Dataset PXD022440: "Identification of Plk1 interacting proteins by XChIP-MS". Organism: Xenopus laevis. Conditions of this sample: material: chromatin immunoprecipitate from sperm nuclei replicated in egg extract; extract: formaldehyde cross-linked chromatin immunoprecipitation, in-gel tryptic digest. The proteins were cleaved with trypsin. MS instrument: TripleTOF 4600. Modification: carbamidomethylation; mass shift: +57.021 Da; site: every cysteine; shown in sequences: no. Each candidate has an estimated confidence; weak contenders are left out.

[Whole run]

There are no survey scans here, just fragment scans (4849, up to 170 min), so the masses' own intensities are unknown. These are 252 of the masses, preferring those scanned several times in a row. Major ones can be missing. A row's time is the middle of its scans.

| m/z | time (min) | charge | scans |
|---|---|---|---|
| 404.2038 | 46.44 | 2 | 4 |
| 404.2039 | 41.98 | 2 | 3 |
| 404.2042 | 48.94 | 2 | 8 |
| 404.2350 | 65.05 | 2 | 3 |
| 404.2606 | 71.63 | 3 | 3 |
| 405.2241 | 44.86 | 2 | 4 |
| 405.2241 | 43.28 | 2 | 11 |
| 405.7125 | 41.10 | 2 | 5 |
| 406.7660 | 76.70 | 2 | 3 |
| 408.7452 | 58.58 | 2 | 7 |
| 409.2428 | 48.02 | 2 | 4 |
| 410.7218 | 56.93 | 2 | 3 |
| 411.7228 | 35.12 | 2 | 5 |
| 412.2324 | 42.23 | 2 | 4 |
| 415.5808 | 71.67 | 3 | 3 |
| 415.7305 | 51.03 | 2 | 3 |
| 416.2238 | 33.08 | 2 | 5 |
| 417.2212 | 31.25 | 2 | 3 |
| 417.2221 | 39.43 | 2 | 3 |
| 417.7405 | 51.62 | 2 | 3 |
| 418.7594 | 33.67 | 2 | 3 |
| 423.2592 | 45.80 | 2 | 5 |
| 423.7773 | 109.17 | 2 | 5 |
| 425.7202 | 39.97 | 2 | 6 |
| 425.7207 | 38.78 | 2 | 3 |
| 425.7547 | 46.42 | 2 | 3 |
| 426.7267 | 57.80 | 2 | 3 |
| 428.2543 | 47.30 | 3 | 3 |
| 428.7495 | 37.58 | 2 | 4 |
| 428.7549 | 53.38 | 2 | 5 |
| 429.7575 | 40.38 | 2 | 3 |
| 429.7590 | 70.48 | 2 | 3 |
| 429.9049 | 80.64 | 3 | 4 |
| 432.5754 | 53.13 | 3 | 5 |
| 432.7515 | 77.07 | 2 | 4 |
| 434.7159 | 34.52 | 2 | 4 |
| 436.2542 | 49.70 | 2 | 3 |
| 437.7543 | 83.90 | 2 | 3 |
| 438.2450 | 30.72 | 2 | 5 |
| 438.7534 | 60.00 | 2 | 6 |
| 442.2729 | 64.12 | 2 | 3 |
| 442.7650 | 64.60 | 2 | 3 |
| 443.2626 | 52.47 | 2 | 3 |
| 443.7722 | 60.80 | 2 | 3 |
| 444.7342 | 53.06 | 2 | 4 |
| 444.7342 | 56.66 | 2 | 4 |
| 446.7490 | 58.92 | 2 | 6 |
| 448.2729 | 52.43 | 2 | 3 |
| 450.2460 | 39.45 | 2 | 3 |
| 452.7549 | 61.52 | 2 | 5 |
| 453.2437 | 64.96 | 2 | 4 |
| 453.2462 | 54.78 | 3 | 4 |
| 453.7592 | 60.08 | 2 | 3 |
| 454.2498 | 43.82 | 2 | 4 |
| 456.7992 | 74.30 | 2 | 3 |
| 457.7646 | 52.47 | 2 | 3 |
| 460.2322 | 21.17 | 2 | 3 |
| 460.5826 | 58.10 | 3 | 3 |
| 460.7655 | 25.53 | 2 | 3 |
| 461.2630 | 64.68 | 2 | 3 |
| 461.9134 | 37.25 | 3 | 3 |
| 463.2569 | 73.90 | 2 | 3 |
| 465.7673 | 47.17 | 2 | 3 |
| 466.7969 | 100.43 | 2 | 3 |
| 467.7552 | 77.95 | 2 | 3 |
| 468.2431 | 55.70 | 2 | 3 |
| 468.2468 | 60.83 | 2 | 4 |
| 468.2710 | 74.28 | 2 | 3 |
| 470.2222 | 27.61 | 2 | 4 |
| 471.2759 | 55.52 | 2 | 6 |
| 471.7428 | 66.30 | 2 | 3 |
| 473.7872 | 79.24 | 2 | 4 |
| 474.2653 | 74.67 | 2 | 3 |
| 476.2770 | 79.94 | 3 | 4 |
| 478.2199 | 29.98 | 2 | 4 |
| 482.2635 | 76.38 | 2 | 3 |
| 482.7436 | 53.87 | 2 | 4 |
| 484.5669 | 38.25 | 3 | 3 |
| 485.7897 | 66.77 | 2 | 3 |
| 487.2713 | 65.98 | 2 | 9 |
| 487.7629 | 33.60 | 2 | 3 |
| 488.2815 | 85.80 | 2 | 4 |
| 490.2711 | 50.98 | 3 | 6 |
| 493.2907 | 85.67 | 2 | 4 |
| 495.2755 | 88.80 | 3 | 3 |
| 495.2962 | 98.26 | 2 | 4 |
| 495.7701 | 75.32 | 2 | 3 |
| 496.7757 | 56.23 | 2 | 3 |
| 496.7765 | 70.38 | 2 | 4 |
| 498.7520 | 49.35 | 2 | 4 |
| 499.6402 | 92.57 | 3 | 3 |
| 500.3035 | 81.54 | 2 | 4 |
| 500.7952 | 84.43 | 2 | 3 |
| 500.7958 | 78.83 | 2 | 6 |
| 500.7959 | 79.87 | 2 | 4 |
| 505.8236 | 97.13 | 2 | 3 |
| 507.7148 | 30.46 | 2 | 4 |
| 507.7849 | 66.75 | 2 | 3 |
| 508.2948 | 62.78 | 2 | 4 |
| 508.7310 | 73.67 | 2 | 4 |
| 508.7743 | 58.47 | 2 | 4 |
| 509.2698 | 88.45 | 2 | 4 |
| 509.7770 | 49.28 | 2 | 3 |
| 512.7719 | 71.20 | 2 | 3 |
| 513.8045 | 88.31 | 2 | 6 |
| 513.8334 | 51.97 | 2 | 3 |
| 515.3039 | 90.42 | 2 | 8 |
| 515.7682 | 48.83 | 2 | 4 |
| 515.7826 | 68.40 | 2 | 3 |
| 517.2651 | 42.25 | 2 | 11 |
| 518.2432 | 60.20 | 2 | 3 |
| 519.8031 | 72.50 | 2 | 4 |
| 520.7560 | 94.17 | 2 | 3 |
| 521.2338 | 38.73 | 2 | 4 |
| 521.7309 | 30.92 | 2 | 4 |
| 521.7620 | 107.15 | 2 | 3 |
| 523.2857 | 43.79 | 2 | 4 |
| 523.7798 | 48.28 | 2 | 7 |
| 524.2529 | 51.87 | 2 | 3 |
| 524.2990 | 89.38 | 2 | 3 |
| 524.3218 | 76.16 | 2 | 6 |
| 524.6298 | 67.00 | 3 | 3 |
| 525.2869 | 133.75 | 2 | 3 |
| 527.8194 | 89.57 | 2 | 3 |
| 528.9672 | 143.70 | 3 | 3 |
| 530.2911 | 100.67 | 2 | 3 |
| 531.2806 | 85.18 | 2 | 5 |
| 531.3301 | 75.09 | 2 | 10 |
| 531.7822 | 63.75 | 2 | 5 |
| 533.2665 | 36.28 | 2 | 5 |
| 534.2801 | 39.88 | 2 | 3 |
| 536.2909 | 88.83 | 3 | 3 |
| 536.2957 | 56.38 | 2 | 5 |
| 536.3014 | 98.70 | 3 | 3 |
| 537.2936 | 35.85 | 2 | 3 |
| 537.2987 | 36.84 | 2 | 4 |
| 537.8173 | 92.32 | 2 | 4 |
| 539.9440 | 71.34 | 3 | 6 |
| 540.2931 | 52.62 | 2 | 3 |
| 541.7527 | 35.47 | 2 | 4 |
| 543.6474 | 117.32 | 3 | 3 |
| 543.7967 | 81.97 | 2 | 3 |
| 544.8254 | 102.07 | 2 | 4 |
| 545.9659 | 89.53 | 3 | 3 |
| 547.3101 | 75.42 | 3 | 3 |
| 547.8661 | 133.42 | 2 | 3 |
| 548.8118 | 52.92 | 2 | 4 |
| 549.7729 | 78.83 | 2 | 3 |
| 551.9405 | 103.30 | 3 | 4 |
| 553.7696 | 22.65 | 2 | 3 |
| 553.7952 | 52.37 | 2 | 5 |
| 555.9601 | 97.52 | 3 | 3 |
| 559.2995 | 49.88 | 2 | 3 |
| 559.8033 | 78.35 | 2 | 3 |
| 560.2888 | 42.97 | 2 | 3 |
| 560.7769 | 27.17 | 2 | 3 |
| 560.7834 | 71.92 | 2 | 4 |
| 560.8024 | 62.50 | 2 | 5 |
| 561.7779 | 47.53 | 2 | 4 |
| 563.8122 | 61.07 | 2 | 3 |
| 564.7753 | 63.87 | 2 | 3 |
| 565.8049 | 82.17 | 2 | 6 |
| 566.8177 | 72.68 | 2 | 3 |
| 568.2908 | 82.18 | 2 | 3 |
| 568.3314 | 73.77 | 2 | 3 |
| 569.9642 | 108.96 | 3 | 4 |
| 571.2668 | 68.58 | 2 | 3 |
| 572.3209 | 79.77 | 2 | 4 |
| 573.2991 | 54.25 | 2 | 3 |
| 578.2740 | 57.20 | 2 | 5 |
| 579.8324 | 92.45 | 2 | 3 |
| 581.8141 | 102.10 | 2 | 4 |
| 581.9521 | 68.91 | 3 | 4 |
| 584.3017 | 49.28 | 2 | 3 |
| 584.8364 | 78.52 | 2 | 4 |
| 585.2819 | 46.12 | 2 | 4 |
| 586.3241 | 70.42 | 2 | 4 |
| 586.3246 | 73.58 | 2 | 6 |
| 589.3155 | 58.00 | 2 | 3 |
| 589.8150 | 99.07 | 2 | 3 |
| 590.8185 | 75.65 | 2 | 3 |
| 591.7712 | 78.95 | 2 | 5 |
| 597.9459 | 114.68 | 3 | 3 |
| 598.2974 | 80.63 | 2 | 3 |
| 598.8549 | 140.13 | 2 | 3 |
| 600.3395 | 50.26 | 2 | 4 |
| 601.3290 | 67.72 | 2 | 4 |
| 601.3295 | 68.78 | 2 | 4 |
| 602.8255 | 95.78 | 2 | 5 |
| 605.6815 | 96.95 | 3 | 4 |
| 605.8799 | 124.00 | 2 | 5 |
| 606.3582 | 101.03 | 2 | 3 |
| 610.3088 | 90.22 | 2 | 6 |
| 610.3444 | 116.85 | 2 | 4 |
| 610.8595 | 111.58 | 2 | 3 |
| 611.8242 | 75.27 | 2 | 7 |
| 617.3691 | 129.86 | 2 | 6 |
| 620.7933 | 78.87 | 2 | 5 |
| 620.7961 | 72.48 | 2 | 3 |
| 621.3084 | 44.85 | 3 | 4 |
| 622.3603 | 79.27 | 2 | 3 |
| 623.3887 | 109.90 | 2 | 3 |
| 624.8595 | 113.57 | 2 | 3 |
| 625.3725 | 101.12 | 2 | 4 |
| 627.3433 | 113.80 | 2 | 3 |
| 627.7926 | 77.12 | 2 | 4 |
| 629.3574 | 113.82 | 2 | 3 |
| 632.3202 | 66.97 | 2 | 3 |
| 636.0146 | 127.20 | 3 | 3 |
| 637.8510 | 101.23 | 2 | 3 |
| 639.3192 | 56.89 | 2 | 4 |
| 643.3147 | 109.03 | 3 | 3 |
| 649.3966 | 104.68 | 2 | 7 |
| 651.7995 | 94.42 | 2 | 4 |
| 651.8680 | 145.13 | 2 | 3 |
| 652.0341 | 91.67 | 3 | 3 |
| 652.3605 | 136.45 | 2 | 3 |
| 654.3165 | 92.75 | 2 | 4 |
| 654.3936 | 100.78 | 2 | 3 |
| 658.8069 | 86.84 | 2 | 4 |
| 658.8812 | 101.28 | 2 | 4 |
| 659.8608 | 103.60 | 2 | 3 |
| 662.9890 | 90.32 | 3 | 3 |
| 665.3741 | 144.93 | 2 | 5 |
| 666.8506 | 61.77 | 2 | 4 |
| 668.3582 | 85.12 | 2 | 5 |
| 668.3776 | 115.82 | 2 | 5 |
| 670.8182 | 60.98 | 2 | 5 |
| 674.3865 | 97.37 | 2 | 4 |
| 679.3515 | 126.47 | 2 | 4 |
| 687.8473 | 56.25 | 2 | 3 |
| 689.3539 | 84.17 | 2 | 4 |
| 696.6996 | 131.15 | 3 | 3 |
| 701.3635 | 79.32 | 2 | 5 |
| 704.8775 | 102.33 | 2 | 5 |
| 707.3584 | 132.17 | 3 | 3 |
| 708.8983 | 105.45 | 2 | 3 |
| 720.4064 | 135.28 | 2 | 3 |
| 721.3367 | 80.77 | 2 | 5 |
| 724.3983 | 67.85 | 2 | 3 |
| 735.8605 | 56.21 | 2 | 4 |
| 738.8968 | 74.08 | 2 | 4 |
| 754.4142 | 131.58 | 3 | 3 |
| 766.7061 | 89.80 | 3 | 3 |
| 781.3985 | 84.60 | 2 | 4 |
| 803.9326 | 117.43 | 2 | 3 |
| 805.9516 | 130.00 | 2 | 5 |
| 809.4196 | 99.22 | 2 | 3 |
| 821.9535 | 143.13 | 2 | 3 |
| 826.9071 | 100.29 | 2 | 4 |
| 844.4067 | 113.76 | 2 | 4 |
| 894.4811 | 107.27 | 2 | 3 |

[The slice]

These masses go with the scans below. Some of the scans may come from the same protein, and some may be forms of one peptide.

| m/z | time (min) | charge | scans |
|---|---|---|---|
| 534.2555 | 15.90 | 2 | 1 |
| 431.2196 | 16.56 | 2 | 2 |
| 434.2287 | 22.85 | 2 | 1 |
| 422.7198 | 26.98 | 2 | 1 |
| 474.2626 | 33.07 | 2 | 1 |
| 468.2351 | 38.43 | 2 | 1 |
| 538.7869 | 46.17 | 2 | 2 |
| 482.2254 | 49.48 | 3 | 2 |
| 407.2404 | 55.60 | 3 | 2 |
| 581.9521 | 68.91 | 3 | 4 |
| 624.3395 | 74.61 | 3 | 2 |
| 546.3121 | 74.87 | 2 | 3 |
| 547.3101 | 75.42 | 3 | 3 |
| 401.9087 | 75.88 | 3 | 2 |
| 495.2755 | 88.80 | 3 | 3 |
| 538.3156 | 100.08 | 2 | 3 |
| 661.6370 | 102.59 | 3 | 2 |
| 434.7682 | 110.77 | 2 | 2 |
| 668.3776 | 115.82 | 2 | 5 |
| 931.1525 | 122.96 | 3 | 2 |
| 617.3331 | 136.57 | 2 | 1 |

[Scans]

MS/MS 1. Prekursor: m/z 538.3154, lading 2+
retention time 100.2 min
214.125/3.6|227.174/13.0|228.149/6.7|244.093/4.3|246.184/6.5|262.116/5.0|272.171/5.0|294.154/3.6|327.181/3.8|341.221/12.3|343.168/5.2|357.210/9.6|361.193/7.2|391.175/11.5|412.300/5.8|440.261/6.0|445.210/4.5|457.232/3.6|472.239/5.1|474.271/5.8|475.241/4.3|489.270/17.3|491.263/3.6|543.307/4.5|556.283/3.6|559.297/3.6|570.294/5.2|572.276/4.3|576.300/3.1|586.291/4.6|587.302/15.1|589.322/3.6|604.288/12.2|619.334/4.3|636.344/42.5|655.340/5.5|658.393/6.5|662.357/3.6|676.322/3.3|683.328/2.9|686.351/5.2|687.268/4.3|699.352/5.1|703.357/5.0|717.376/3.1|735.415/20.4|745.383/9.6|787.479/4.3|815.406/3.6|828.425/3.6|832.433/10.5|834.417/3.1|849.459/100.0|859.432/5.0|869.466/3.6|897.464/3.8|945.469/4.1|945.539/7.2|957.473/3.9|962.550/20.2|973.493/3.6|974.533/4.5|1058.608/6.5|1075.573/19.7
Peak annotations: 246.184 (y2 +VK); 489.270 (y4 +NE); 636.344 (y5 +F); 735.415 (y6 +V); 849.459 (y7 +N); 962.550 (y8 +L); 227.174 (b2 +LL); 341.221 (b3 +N); 357.210 (y3-H2O); 472.239 (y4-NH3); 832.433 (y7-NH3); 343.168 (internal NEV); 361.193 (internal NVF)
Best hit: LLNVFNEVK
Assignment confidence: 99%
Lower-ranked matches: -
Protein: ATP synthase subunit b (atp5pb.S, Q9IAJ7)

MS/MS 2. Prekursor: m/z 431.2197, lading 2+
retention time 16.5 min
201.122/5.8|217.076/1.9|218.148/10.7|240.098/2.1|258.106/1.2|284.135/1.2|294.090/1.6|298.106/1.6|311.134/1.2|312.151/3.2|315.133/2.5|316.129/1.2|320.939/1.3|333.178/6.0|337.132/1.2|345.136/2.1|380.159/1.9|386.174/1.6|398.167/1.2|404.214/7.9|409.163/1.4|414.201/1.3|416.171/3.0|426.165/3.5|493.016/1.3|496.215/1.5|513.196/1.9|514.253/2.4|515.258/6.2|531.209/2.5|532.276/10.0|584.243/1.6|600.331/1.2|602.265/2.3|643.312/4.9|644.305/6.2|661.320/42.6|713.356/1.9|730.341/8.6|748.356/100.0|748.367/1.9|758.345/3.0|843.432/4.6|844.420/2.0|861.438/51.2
Peak annotations: 218.148 (y2 +AK); 333.178 (y3 +D); 404.214 (y4 +A); 532.276 (y5 +Q); 661.320 (y6 +E); 748.356 (y7 +S); 201.122 (b2 +IS); 514.253 (y5-H2O); 643.312 (y6-H2O); 730.341 (y7-H2O); 312.151 (b3-H2O); 861.438 (precursor); 315.133 (internal QAD)
Best hit: ISEQADAK
Assignment confidence: 99%
Lower-ranked matches: -
Protein: ATP synthase F(1) complex subunit alpha, mitochondrial (atp5f1a, P08428)

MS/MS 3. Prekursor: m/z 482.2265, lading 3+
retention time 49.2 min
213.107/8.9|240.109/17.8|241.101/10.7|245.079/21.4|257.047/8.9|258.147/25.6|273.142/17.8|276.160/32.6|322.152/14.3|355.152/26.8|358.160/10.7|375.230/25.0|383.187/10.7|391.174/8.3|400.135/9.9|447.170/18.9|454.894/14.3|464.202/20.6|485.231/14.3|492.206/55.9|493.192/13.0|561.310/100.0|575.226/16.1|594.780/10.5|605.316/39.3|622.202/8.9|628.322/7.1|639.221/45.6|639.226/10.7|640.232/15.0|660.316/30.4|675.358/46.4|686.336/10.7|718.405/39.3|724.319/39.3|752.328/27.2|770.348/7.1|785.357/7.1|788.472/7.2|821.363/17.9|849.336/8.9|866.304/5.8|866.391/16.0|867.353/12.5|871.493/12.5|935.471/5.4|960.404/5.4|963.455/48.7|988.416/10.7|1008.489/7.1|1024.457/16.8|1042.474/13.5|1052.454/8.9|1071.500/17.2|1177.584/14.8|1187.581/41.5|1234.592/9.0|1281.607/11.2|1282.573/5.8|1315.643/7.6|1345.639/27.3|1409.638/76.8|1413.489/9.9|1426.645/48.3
Peak annotations: 276.160 (y2 +EK); 375.230 (y3 +V); 561.310 (y4 +W); 675.358 (y5 +N); 1187.581 (y9); 1315.643 (y10 +Q); 258.147 (y2-H2O); 639.226 (b5-H2O); 867.353 (b7-NH3); 400.135 (internal DHM[+15.9949])
Best hit: EQDHM[+15.9949]INWVEK
Assignment confidence: 99%
Lower-ranked matches: -
Protein: ATP synthase subunit b (atp5pb.S, Q9IAJ7)

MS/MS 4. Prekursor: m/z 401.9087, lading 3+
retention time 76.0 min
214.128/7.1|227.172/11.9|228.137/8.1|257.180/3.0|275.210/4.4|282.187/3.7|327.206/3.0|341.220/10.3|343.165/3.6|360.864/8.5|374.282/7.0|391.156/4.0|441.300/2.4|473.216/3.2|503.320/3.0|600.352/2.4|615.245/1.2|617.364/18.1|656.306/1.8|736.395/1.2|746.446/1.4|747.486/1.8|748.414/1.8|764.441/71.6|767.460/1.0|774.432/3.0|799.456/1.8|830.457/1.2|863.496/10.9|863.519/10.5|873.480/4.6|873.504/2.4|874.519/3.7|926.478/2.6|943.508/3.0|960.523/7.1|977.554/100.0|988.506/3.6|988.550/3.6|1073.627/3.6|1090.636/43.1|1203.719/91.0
Compared with scan 1, the neutral mass is about 128.09 Da heavier. The peaks in common include that scan's b2 and b3. Moved by the same mass: scan 1's y2 to 374.282 (y3 here), y4 to 617.364 (y5 here), y5 to 764.441 (y6 here), y6 to 863.496 (y7 here), y7 to 977.554 (y8 here).
Peak annotations: 275.210 (y2 +KK); 374.282 (y3 +V); 503.320 (y4 +E); 617.364 (y5 +N); 764.441 (y6 +F); 863.496 (y7 +V); 977.554 (y8 +N); 1090.636 (y9 +L); 227.172 (b2 +LL); 341.220 (b3 +N); 830.457 (b7); 960.523 (y8-NH3); 1073.627 (y9-NH3); 1203.719 (precursor); 228.137 (internal LN); 327.206 (internal LNV); 343.165 (internal NEV)
Best hit: LLNVFNEVKK
Assignment confidence: 99%
Lower-ranked matches: -
Protein: ATP synthase subunit b (atp5pb.S, Q9IAJ7)

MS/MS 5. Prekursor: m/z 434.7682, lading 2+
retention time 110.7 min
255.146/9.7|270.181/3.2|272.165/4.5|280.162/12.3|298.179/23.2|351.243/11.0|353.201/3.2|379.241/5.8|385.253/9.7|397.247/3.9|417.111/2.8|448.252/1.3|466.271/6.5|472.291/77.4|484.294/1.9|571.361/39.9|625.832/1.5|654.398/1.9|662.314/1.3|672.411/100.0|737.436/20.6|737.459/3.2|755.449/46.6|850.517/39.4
Peak annotations: 385.253 (y3 +PLR); 472.291 (y4 +S); 571.361 (y5 +V); 755.449 (y7 +PS); 298.179 (b3 +IPS); 397.247 (b4 +V); 737.436 (y7-H2O); 379.241 (b4-H2O); 466.271 (b5-H2O); 270.181 (a3)
Best hit: IPSVSPLR
Assignment confidence: 98%
Lower-ranked matches: -
Protein: Serine/arginine repetitive matrix protein 1 (XELAEV_18012600mg, A0A974DPT4)

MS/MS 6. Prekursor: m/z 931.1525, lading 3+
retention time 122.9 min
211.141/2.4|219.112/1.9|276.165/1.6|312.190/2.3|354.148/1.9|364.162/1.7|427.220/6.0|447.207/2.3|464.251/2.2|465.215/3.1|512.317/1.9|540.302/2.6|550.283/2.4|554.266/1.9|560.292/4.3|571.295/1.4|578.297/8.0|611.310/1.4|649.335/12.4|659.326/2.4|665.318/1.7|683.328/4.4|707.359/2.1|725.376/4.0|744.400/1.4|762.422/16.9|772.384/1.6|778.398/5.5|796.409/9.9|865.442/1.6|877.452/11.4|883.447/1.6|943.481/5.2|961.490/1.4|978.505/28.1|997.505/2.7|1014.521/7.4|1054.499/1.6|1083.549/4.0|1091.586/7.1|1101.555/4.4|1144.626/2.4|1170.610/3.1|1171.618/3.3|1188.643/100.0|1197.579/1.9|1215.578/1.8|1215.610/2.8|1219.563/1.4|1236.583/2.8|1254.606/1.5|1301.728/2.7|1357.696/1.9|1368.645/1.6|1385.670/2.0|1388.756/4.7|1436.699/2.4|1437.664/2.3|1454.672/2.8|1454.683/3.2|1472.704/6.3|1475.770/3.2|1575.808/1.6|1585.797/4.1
Peak annotations: 276.165 (y2 +TR); 464.251 (y4 +ST); 578.297 (y5 +N); 649.335 (y6 +A); 762.422 (y7 +I); 877.452 (y8 +D); 978.505 (y9 +T); 1091.586 (y10 +I); 1188.643 (y11 +P); 1301.728 (y12 +L); 1388.756 (y13 +S); 1475.770 (y14 +S); 219.112 (b2 +FA); 683.328 (b6); 796.409 (b7 +I); 943.481 (b8 +F); 1014.521 (b9 +A); 1101.555 (b10 +S); 1215.578 (b11 +N); 560.292 (y5-H2O); 744.400 (y7-H2O); 1170.610 (y11-H2O); 1171.618 (y11-NH3); 665.318 (b6-H2O); 778.398 (b7-H2O); 1083.549 (b10-H2O); 1197.579 (b11-H2O); 1385.670 (b13-H2O); 1472.704 (b14-H2O); 1585.797 (b15-H2O); 465.215 (internal PEHT); 725.376 (internal PEHTIF)
Best hit: FAPEHTIFASNTSSLPITDIANSTTR
Assignment confidence: 90%
Lower-ranked matches: -
Protein: Hydroxyacyl-coenzyme A dehydrogenase, mitochondrial (hadh.L, Q7T0N8)

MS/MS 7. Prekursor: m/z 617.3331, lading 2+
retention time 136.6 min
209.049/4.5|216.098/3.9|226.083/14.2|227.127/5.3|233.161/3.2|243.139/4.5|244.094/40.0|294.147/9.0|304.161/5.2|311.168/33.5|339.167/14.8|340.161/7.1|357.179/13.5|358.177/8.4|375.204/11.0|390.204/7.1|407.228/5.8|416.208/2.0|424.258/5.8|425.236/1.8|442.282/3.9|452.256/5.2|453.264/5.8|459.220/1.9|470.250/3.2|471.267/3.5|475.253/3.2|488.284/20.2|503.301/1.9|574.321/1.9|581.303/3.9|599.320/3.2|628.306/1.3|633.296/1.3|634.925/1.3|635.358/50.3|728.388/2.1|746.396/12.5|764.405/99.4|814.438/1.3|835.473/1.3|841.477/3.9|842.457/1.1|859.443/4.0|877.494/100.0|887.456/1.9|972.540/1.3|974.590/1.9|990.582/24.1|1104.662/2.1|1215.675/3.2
Peak annotations: 304.161 (y2 +ER); 375.204 (y3 +A); 488.284 (y4 +L); 635.358 (y5 +F); 764.405 (y6 +E); 877.494 (y7 +I); 990.582 (y8 +I); 244.094 (b2 +EN); 357.179 (b3 +I); 599.320 (b5 +IE); 859.443 (b7 +FL); 358.177 (y3-NH3); 471.267 (y4-NH3); 746.396 (y6-H2O); 972.540 (y8-H2O); 226.083 (b2-H2O); 339.167 (b3-H2O); 452.256 (b4-H2O); 581.303 (b5-H2O); 216.098 (a2); 390.204 (internal IEF)
Best hit: ENIIEFLAER
Assignment confidence: 99%
Lower-ranked matches: -
Protein: Transmembrane protein 126A L homeolog isoform X1 (tmem126a.L, A0A8J0UAA9)

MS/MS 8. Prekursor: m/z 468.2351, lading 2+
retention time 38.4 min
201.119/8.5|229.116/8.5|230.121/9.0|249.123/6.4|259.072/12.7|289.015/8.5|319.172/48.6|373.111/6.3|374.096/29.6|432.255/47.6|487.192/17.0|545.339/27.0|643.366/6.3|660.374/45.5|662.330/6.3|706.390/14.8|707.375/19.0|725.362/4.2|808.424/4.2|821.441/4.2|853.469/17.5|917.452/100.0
Peak annotations: 319.172 (y3 +GSR); 432.255 (y4 +I); 545.339 (y5 +L); 660.374 (y6 +D); 259.072 (b2-NH3); 373.111 (b3-H2O); 374.096 (b3-NH3); 487.192 (b4-NH3); 229.116 (internal DL)
Best hit: QM[+15.9949]DLIGSR
Assignment confidence: 99%
Lower-ranked matches: -
Protein: Small ribosomal subunit protein uS9m (XELAEV_18012963mg, A0A974DQI4)

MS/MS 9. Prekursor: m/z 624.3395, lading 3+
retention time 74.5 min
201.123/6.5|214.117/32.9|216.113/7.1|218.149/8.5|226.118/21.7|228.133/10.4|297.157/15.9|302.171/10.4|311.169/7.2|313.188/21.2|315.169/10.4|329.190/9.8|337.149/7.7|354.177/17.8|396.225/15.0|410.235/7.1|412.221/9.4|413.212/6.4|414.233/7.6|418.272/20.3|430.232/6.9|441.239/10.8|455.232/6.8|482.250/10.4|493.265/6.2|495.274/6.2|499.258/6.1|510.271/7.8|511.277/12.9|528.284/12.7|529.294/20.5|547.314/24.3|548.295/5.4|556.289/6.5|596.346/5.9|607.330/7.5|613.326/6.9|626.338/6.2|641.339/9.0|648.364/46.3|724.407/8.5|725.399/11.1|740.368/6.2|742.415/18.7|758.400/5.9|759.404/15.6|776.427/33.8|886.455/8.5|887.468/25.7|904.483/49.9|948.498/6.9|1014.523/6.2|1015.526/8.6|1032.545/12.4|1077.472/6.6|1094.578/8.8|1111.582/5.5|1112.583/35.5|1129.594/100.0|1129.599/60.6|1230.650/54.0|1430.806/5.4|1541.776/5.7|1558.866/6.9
Peak annotations: 218.149 (y2 +AK); 418.272 (y4 +SI); 547.314 (y5 +E); 648.364 (y6 +T); 776.427 (y7 +Q); 904.483 (y8 +Q); 1032.545 (y9 +Q); 1129.594 (y10 +P); 1230.650 (y11 +T); 214.117 (b2 +NV); 313.188 (b3 +V); 528.284 (b5 +QS); 742.415 (b7 +IT); 201.123 (y2-NH3); 529.294 (y5-H2O); 758.400 (y7-H2O); 759.404 (y7-NH3); 886.455 (y8-H2O); 887.468 (y8-NH3); 1014.523 (y9-H2O); 1015.526 (y9-NH3); 1111.582 (y10-H2O); 1112.583 (y10-NH3); 556.289 (y10-H2O^2); 1541.776 (y14-NH3); 510.271 (b5-H2O); 724.407 (b7-H2O); 725.399 (b7-NH3); 297.157 (internal VQS-H2O); 315.169 (internal VQS); 430.232 (internal QSIT); 455.232 (internal TPQQ)
Best hit: NVVQSITPQQQTESIAK
Assignment confidence: 99%
Lower-ranked matches: -
Protein: a variant or close relative of ATP synthase subunit b (atp5pb.S, Q9IAJ7)

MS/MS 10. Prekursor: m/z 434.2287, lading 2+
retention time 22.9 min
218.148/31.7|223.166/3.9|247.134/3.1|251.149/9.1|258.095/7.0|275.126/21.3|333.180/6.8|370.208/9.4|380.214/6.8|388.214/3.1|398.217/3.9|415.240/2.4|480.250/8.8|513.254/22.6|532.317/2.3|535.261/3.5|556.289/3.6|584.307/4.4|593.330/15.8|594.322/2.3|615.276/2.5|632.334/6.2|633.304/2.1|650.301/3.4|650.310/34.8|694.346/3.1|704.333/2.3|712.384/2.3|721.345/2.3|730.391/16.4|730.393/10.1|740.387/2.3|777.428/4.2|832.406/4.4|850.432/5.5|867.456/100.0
Peak annotations: 218.148 (y2 +AK); 333.180 (y3 +D); 480.250 (y4 +F); 593.330 (y5 +L); 730.391 (y6 +H); 275.126 (b2 +HH); 388.214 (b3 +L); 650.301 (b5 +FD); 721.345 (b6 +A); 712.384 (y6-H2O); 247.134 (a2); 867.456 (precursor); 398.217 (internal HLF)
Best hit: HHLFDAK
Assignment confidence: 99%
Lower-ranked matches: -
Protein: ATP synthase subunit b (atp5pb.S, Q9IAJ7)

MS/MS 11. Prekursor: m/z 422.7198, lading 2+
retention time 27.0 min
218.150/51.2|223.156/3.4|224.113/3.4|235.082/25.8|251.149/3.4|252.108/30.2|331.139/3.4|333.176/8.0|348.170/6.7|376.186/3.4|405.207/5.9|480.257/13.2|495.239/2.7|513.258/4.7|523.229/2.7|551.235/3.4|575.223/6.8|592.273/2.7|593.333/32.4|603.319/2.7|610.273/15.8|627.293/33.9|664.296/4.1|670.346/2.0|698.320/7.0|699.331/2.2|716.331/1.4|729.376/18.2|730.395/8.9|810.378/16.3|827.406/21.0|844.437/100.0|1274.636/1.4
Peak annotations: 218.150 (y2 +AK); 333.176 (y3 +D); 593.333 (y5 +LF); 730.395 (y6 +H); 252.108 (b2 +NH); 627.293 (b5 +LFD); 698.320 (b6 +A); 235.082 (b2-NH3); 348.170 (b3-NH3); 495.239 (b4-NH3); 610.273 (b5-NH3); 224.113 (a2); 844.437 (precursor); 223.156 (internal HL-CO); 251.149 (internal HL); 376.186 (internal LFD)
Best hit: NHLFDAK
Assignment confidence: 98%
Lower-ranked matches: -
Protein: a variant or close relative of ATP synthase subunit b (atp5pb.S, Q9IAJ7)

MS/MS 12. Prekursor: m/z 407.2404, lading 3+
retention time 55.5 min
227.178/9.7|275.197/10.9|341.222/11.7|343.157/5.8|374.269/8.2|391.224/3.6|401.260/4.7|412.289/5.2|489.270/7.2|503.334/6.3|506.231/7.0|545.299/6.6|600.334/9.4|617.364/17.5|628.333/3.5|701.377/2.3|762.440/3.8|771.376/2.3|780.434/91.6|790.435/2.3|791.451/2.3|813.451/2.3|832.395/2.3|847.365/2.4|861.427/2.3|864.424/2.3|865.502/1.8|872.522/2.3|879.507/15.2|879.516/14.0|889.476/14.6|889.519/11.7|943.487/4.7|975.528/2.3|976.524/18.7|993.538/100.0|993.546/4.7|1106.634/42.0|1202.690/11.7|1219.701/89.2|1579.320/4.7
Peak annotations: 503.334 (y4); 617.364 (y5 +N); 780.434 (y6 +Y); 879.507 (y7 +V); 993.538 (y8 +N); 1106.634 (y9 +L); 227.178 (b2 +LL); 341.222 (b3 +N); 600.334 (y5-NH3); 975.528 (y8-H2O); 976.524 (y8-NH3); 545.299 (y9-NH3^2); 506.231 (internal VYNE)
Best hit: LLNVYNEVKK
Assignment confidence: 99%
Lower-ranked matches: -
Protein: a variant or close relative of ATP synthase subunit b (atp5pb.S, Q9IAJ7)

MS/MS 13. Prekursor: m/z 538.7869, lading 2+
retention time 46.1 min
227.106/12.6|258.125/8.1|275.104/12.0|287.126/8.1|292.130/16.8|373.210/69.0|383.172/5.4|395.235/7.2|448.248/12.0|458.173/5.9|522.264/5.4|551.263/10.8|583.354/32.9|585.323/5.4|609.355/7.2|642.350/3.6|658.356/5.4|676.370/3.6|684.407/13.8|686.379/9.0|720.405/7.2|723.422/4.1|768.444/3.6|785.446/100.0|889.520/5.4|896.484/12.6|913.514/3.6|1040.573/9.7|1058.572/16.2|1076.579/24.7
Peak annotations: 373.210 (y3 +PEK); 583.354 (y5 +PL); 684.407 (y6 +T); 785.446 (y7 +T); 913.514 (y8 +Q); 292.130 (b2 +YQ); 896.484 (y8-NH3); 448.248 (y8-H2O^2); 275.104 (b2-NH3); 227.106 (internal PE)
Best hit: YQTTPLPEK
Assignment confidence: 99%
Lower-ranked matches: -
Protein: Transmembrane protein 126A L homeolog isoform X1 (tmem126a.L, A0A8J0UAA9)

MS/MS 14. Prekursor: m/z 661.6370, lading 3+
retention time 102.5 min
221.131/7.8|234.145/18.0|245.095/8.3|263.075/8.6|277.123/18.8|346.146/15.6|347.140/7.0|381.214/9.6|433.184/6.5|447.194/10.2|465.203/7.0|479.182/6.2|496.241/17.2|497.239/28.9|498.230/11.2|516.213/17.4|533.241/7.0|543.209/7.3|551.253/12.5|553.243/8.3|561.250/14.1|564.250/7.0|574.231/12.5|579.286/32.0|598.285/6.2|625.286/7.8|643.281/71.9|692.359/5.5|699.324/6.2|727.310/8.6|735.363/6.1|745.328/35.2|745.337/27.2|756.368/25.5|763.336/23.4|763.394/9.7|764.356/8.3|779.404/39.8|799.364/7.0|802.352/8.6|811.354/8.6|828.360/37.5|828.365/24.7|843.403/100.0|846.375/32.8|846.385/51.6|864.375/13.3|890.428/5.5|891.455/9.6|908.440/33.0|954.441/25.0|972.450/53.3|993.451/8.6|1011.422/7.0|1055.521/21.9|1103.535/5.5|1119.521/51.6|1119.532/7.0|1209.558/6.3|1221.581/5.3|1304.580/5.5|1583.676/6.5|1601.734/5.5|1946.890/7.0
Peak annotations: 234.145 (y2 +SK); 381.214 (y3 +F); 496.241 (y4 +D); 643.281 (y5 +M[+15.9949]); 756.368 (y6 +L); 843.403 (y7 +S); 972.450 (y8 +E); 1119.521 (y9 +F); 346.146 (b3 +TPM[+15.9949]); 447.194 (b4 +T); 763.336 (b7 +SQT); 864.375 (b8 +T); 579.286 (y5-CH4SO); 779.404 (y7-CH4SO); 908.440 (y8-CH4SO); 954.441 (y8-H2O); 551.253 (y9-H2O^2); 1304.580 (y11-NH3); 516.213 (b5-H2O); 598.285 (b6-CH4SO); 745.328 (b7-H2O); 846.375 (b8-H2O); 993.451 (b9-H2O); 277.123 (internal FE); 465.203 (internal TFES)
Best hit: TPM[+15.9949]TSQTTFESLM[+15.9949]DFSK
Assignment confidence: 99%
Lower-ranked matches: -
Protein: Hydroxyacyl-coenzyme A dehydrogenase, mitochondrial (hadh.L, Q7T0N8)

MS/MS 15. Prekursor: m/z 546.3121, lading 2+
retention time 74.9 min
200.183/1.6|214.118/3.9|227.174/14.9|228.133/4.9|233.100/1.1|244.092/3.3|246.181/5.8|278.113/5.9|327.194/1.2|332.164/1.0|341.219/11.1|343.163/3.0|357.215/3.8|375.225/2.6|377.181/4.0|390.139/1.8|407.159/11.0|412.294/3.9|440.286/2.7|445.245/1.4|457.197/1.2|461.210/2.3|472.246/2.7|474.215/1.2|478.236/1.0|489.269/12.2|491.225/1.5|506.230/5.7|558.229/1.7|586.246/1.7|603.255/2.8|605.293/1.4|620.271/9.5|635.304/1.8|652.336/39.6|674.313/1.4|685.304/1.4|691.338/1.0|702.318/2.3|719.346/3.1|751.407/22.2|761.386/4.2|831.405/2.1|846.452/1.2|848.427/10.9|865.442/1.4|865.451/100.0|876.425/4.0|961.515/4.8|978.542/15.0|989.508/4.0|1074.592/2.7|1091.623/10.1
Relative to scan 12, this peptide measures about 128.09 Da lighter. Shared peaks include scan 12's b2 and b3. Shifted by that mass: that scan's y5 to 489.269 (y4 here), y6 to 652.336 (y5 here), y7 to 751.407 (y6 here), y8 to 865.442 (y7 here), y9 to 978.542 (y8 here).
Peak annotations: 246.181 (y2 +VK); 375.225 (y3 +E); 489.269 (y4 +N); 652.336 (y5 +Y); 751.407 (y6 +V); 865.442 (y7 +N); 978.542 (y8 +L); 227.174 (b2 +LL); 341.219 (b3 +N); 440.286 (b4 +V); 846.452 (b7 +YNE); 357.215 (y3-H2O); 472.246 (y4-NH3); 635.304 (y5-NH3); 848.427 (y7-NH3); 961.515 (y8-NH3); 412.294 (a4); 214.118 (internal NV); 228.133 (internal LN); 244.092 (internal NE); 278.113 (internal YN); 343.163 (internal NEV); 377.181 (internal NVY); 407.159 (internal YNE); 491.225 (internal NVYN)
Best hit: LLNVYNEVK
Assignment confidence: 99%
Lower-ranked matches: -
Protein: a variant or close relative of ATP synthase subunit b (atp5pb.S, Q9IAJ7)

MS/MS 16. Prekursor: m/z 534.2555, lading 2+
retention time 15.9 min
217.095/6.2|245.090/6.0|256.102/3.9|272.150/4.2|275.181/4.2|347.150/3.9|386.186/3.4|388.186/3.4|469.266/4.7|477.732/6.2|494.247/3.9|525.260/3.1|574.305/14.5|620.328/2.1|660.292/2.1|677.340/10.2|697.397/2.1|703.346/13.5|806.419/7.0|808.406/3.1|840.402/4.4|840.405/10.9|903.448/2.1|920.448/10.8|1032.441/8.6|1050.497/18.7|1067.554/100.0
Peak annotations: 620.328 (y5); 677.340 (y6 +G); 920.448 (y8 +NE); 245.090 (b2-NH3)
Best hit: FNEGTDEKK
Assignment confidence: 90%
Lower-ranked matches: -
Protein: a variant or close relative of ATP synthase F(1) complex subunit alpha, mitochondrial (atp5f1a, P08428)

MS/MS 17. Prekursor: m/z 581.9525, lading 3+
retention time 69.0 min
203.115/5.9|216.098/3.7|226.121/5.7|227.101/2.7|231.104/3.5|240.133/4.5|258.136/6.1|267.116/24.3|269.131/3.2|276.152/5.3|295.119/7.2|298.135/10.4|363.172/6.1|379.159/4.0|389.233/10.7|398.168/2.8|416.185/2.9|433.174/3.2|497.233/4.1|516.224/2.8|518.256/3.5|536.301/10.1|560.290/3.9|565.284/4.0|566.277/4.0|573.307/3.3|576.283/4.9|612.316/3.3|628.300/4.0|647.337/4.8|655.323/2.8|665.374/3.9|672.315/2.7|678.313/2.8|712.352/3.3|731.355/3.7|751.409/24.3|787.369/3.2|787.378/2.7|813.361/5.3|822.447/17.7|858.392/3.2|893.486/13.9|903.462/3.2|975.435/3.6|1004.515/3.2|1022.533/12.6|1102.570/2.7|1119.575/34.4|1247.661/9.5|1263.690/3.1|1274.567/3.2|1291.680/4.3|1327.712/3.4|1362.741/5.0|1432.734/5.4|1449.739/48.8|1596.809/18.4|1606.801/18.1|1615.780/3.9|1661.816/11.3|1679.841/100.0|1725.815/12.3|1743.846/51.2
Peak annotations: 276.152 (y2 +EK); 389.233 (y3 +I); 536.301 (y4 +F); 751.409 (y6 +SQ); 822.447 (y7 +A); 893.486 (y8 +A); 1022.533 (y9 +E); 1119.575 (y10 +P); 560.290 (y10^2); 1247.661 (y11 +K); 1449.739 (y13 +SD); 1596.809 (y14 +F); 295.119 (b2 +M[+15.9949]F); 497.233 (b9^2); 678.313 (b12^2 +SQF); 647.337 (y5-NH3); 1004.515 (y9-H2O); 1102.570 (y10-NH3); 1432.734 (y13-NH3); 433.174 (b4-CH4SO); 787.369 (b7-CH4SO); 975.435 (b9-H2O); 267.116 (a2); 576.283 (precursor-NH3^3); 1743.846 (precursor); 363.172 (internal SQF)
Best hit: M[+15.9949]FSDKPEAASQFIEK
Assignment confidence: 99%
Lower-ranked matches: -
Protein: Hydroxyacyl-coenzyme A dehydrogenase, mitochondrial (hadh.L, Q7T0N8)

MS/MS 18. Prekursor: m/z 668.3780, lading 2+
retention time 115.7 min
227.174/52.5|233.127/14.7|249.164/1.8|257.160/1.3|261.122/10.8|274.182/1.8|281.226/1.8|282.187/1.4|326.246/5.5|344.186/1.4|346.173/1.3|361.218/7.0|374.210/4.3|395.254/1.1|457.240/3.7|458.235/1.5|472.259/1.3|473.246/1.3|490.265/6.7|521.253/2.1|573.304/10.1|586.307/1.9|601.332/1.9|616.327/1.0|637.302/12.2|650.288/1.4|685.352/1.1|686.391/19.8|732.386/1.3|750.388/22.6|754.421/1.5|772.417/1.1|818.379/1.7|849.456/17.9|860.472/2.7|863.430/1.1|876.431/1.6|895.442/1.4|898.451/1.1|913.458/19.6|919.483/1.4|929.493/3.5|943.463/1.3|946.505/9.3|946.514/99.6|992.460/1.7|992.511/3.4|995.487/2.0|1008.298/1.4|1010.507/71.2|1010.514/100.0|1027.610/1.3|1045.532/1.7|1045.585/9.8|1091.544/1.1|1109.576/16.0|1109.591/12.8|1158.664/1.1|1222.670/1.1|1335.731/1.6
Peak annotations: 361.218 (y3 +SVR); 490.265 (y4 +E); 637.302 (y5 +M[+15.9949]); 750.388 (y6 +L); 913.458 (y7 +Y); 1010.507 (y8 +P); 1109.576 (y9 +V); 1222.670 (y10 +L); 227.174 (b2 +LL); 326.246 (b3 +V); 257.160 (y2-NH3); 472.259 (y4-H2O); 473.246 (y4-NH3); 573.304 (y5-CH4SO); 686.391 (y6-CH4SO); 732.386 (y6-H2O); 849.456 (y7-CH4SO); 895.442 (y7-H2O); 946.505 (y8-CH4SO); 1158.664 (y10-CH4SO); 374.210 (internal PYL); 650.288 (internal PYLM[+15.9949]E)
Best hit: LLVPYLM[+15.9949]ESVR
Assignment confidence: 99%
Lower-ranked matches: -
Protein: Hydroxyacyl-coenzyme A dehydrogenase, mitochondrial (hadh.L, Q7T0N8)

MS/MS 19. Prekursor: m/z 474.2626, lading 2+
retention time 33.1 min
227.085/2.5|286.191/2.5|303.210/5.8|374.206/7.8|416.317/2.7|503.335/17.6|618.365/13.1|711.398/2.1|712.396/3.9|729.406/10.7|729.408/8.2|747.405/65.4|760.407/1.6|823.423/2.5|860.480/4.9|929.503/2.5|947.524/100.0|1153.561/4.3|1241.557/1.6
Peak annotations: 303.210 (y2 +KR); 503.335 (y4 +SL); 618.365 (y5 +D); 747.405 (y6 +E); 374.206 (y6^2); 860.480 (y7 +I); 286.191 (y2-NH3); 729.406 (y6-H2O); 947.524 (precursor)
Best hit: SIEDSLKR
Assignment confidence: 99%
Lower-ranked matches: -
Protein: Hydroxyacyl-coenzyme A dehydrogenase, mitochondrial (hadh.L, Q7T0N8)

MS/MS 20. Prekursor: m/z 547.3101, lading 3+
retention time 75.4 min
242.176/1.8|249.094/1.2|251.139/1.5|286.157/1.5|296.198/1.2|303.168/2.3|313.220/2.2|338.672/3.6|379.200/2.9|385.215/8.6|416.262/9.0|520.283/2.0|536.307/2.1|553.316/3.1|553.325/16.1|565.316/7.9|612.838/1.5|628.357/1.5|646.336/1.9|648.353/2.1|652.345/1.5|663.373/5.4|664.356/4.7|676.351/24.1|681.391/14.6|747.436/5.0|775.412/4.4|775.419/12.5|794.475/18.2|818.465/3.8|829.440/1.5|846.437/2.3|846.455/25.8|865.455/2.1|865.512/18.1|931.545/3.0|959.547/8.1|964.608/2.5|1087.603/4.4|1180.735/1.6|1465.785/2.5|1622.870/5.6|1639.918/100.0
Peak annotations: 416.262 (y3 +LQR); 553.325 (y4 +H); 681.391 (y5 +Q); 794.475 (y6 +L); 865.512 (y7 +A); 628.357 (y10^2 +YQV); 385.215 (b3 +RLD); 676.351 (b5 +YQ); 338.672 (b5^2); 775.412 (b6 +V); 846.455 (b7 +A); 959.547 (b8 +L); 1087.603 (b9 +Q); 612.838 (b10^2 +H); 1465.785 (b12 +LQ); 286.157 (y2-NH3); 536.307 (y4-NH3); 664.356 (y5-NH3); 379.200 (b6-H2O^2); 829.440 (b7-NH3); 648.353 (a5); 818.465 (a7); 931.545 (a8); 1639.918 (precursor)
Best hit: RLDYQVALQHLQR
Assignment confidence: 99%
Lower-ranked matches: -
Protein: ATP synthase subunit b (atp5pb.S, Q9IAJ7)

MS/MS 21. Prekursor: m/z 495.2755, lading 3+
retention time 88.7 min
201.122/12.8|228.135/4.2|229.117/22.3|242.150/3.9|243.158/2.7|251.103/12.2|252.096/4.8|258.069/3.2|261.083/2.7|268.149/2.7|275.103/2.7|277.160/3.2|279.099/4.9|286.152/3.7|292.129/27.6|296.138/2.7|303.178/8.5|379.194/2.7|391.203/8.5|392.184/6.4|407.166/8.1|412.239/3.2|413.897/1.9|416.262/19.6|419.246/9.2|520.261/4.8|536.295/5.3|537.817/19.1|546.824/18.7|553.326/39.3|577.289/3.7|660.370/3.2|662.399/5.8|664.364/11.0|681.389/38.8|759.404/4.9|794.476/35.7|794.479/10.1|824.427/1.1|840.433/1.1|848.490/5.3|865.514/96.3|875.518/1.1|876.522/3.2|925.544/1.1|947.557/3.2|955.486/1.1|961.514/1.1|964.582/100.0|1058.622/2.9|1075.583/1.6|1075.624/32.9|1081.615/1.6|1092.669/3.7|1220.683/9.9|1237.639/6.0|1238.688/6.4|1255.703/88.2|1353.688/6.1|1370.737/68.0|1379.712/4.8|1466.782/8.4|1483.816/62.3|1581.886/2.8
Against scan 20, the neutral mass is about 156.10 Da lighter. Recurring here: that scan's y3, y4, y5, y6 and y7. Moved by the same mass: scan 20's b3 to 229.117 (b2 here).
Peak annotations: 303.178 (y2 +QR); 416.262 (y3 +L); 553.326 (y4 +H); 277.160 (y4^2); 681.389 (y5 +Q); 794.476 (y6 +L); 865.514 (y7 +A); 964.582 (y8 +V); 546.824 (y9^2 +Q); 1255.703 (y10 +Y); 1370.737 (y11 +D); 229.117 (b2 +LD); 392.184 (b3 +Y); 286.152 (y2-NH3); 536.295 (y4-NH3); 664.364 (y5-NH3); 848.490 (y7-NH3); 947.557 (y8-NH3); 1075.624 (y9-NH3); 1238.688 (y10-NH3); 1353.688 (y11-NH3); 201.122 (a2); 1483.816 (precursor); 228.135 (internal QV); 251.103 (internal DY-CO); 279.099 (internal DY); 391.203 (internal YQV)
Best hit: LDYQVALQHLQR
Assignment confidence: 99%
Lower-ranked matches: -
Protein: ATP synthase subunit b (atp5pb.S, Q9IAJ7)

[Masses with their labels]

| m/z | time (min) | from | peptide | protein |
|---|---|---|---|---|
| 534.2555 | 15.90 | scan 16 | FNEGTDEKK | a variant or close relative of atp5f1a |
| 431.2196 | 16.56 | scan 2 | ISEQADAK | atp5f1a |
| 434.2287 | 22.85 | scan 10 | HHLFDAK | atp5pb.S |
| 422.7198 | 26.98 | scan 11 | NHLFDAK | a variant or close relative of atp5pb.S |
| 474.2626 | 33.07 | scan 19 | SIEDSLKR | hadh.L |
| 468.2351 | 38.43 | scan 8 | QM[+15.9949]DLIGSR | Small ribosomal subunit protein uS9m (A0A974DQI4) |
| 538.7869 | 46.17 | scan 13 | YQTTPLPEK | tmem126a.L |
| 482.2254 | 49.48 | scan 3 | EQDHM[+15.9949]INWVEK | atp5pb.S |
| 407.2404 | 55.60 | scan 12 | LLNVYNEVKK | a variant or close relative of atp5pb.S |
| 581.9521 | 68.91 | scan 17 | M[+15.9949]FSDKPEAASQFIEK | hadh.L |
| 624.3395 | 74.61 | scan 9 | NVVQSITPQQQTESIAK | a variant or close relative of atp5pb.S |
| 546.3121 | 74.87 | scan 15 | LLNVYNEVK | a variant or close relative of atp5pb.S |
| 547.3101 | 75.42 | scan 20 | RLDYQVALQHLQR | atp5pb.S |
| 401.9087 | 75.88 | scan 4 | LLNVFNEVKK | atp5pb.S |
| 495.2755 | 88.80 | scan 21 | LDYQVALQHLQR | atp5pb.S |
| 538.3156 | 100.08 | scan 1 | LLNVFNEVK | atp5pb.S |
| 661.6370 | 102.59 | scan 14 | TPM[+15.9949]TSQTTFESLM[+15.9949]DFSK | hadh.L |
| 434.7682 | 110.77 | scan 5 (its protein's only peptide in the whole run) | IPSVSPLR | Serine/arginine repetitive matrix protein 1 (A0A974DPT4) (rests on one peptide) |
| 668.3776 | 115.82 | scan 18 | LLVPYLM[+15.9949]ESVR | hadh.L |
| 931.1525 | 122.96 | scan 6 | FAPEHTIFASNTSSLPITDIANSTTR | hadh.L |
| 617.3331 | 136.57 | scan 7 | ENIIEFLAER | tmem126a.L |

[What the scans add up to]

- Scans 1, 3, 4, 9, 10, 11, 12, 15, 20 and 21: 10 peptides of ATP synthase subunit b (atp5pb.S, Q9IAJ7) or of its close relatives.
- Scans 2 and 16: 2 peptides of ATP synthase F(1) complex subunit alpha, mitochondrial (atp5f1a, P08428) or of its close relatives.
- Scans 6, 14, 17, 18 and 19: 5 peptides of Hydroxyacyl-coenzyme A dehydrogenase, mitochondrial (hadh.L, Q7T0N8). These scans cover residues 68-75, 80-94, 136-161, 185-201 and 221-231 of its 313 residues.
- Scans 7 and 13: 2 peptides of Transmembrane protein 126A L homeolog isoform X1 (tmem126a.L, A0A8J0UAA9). These scans cover residues 32-41 and 154-162 of its 220 residues.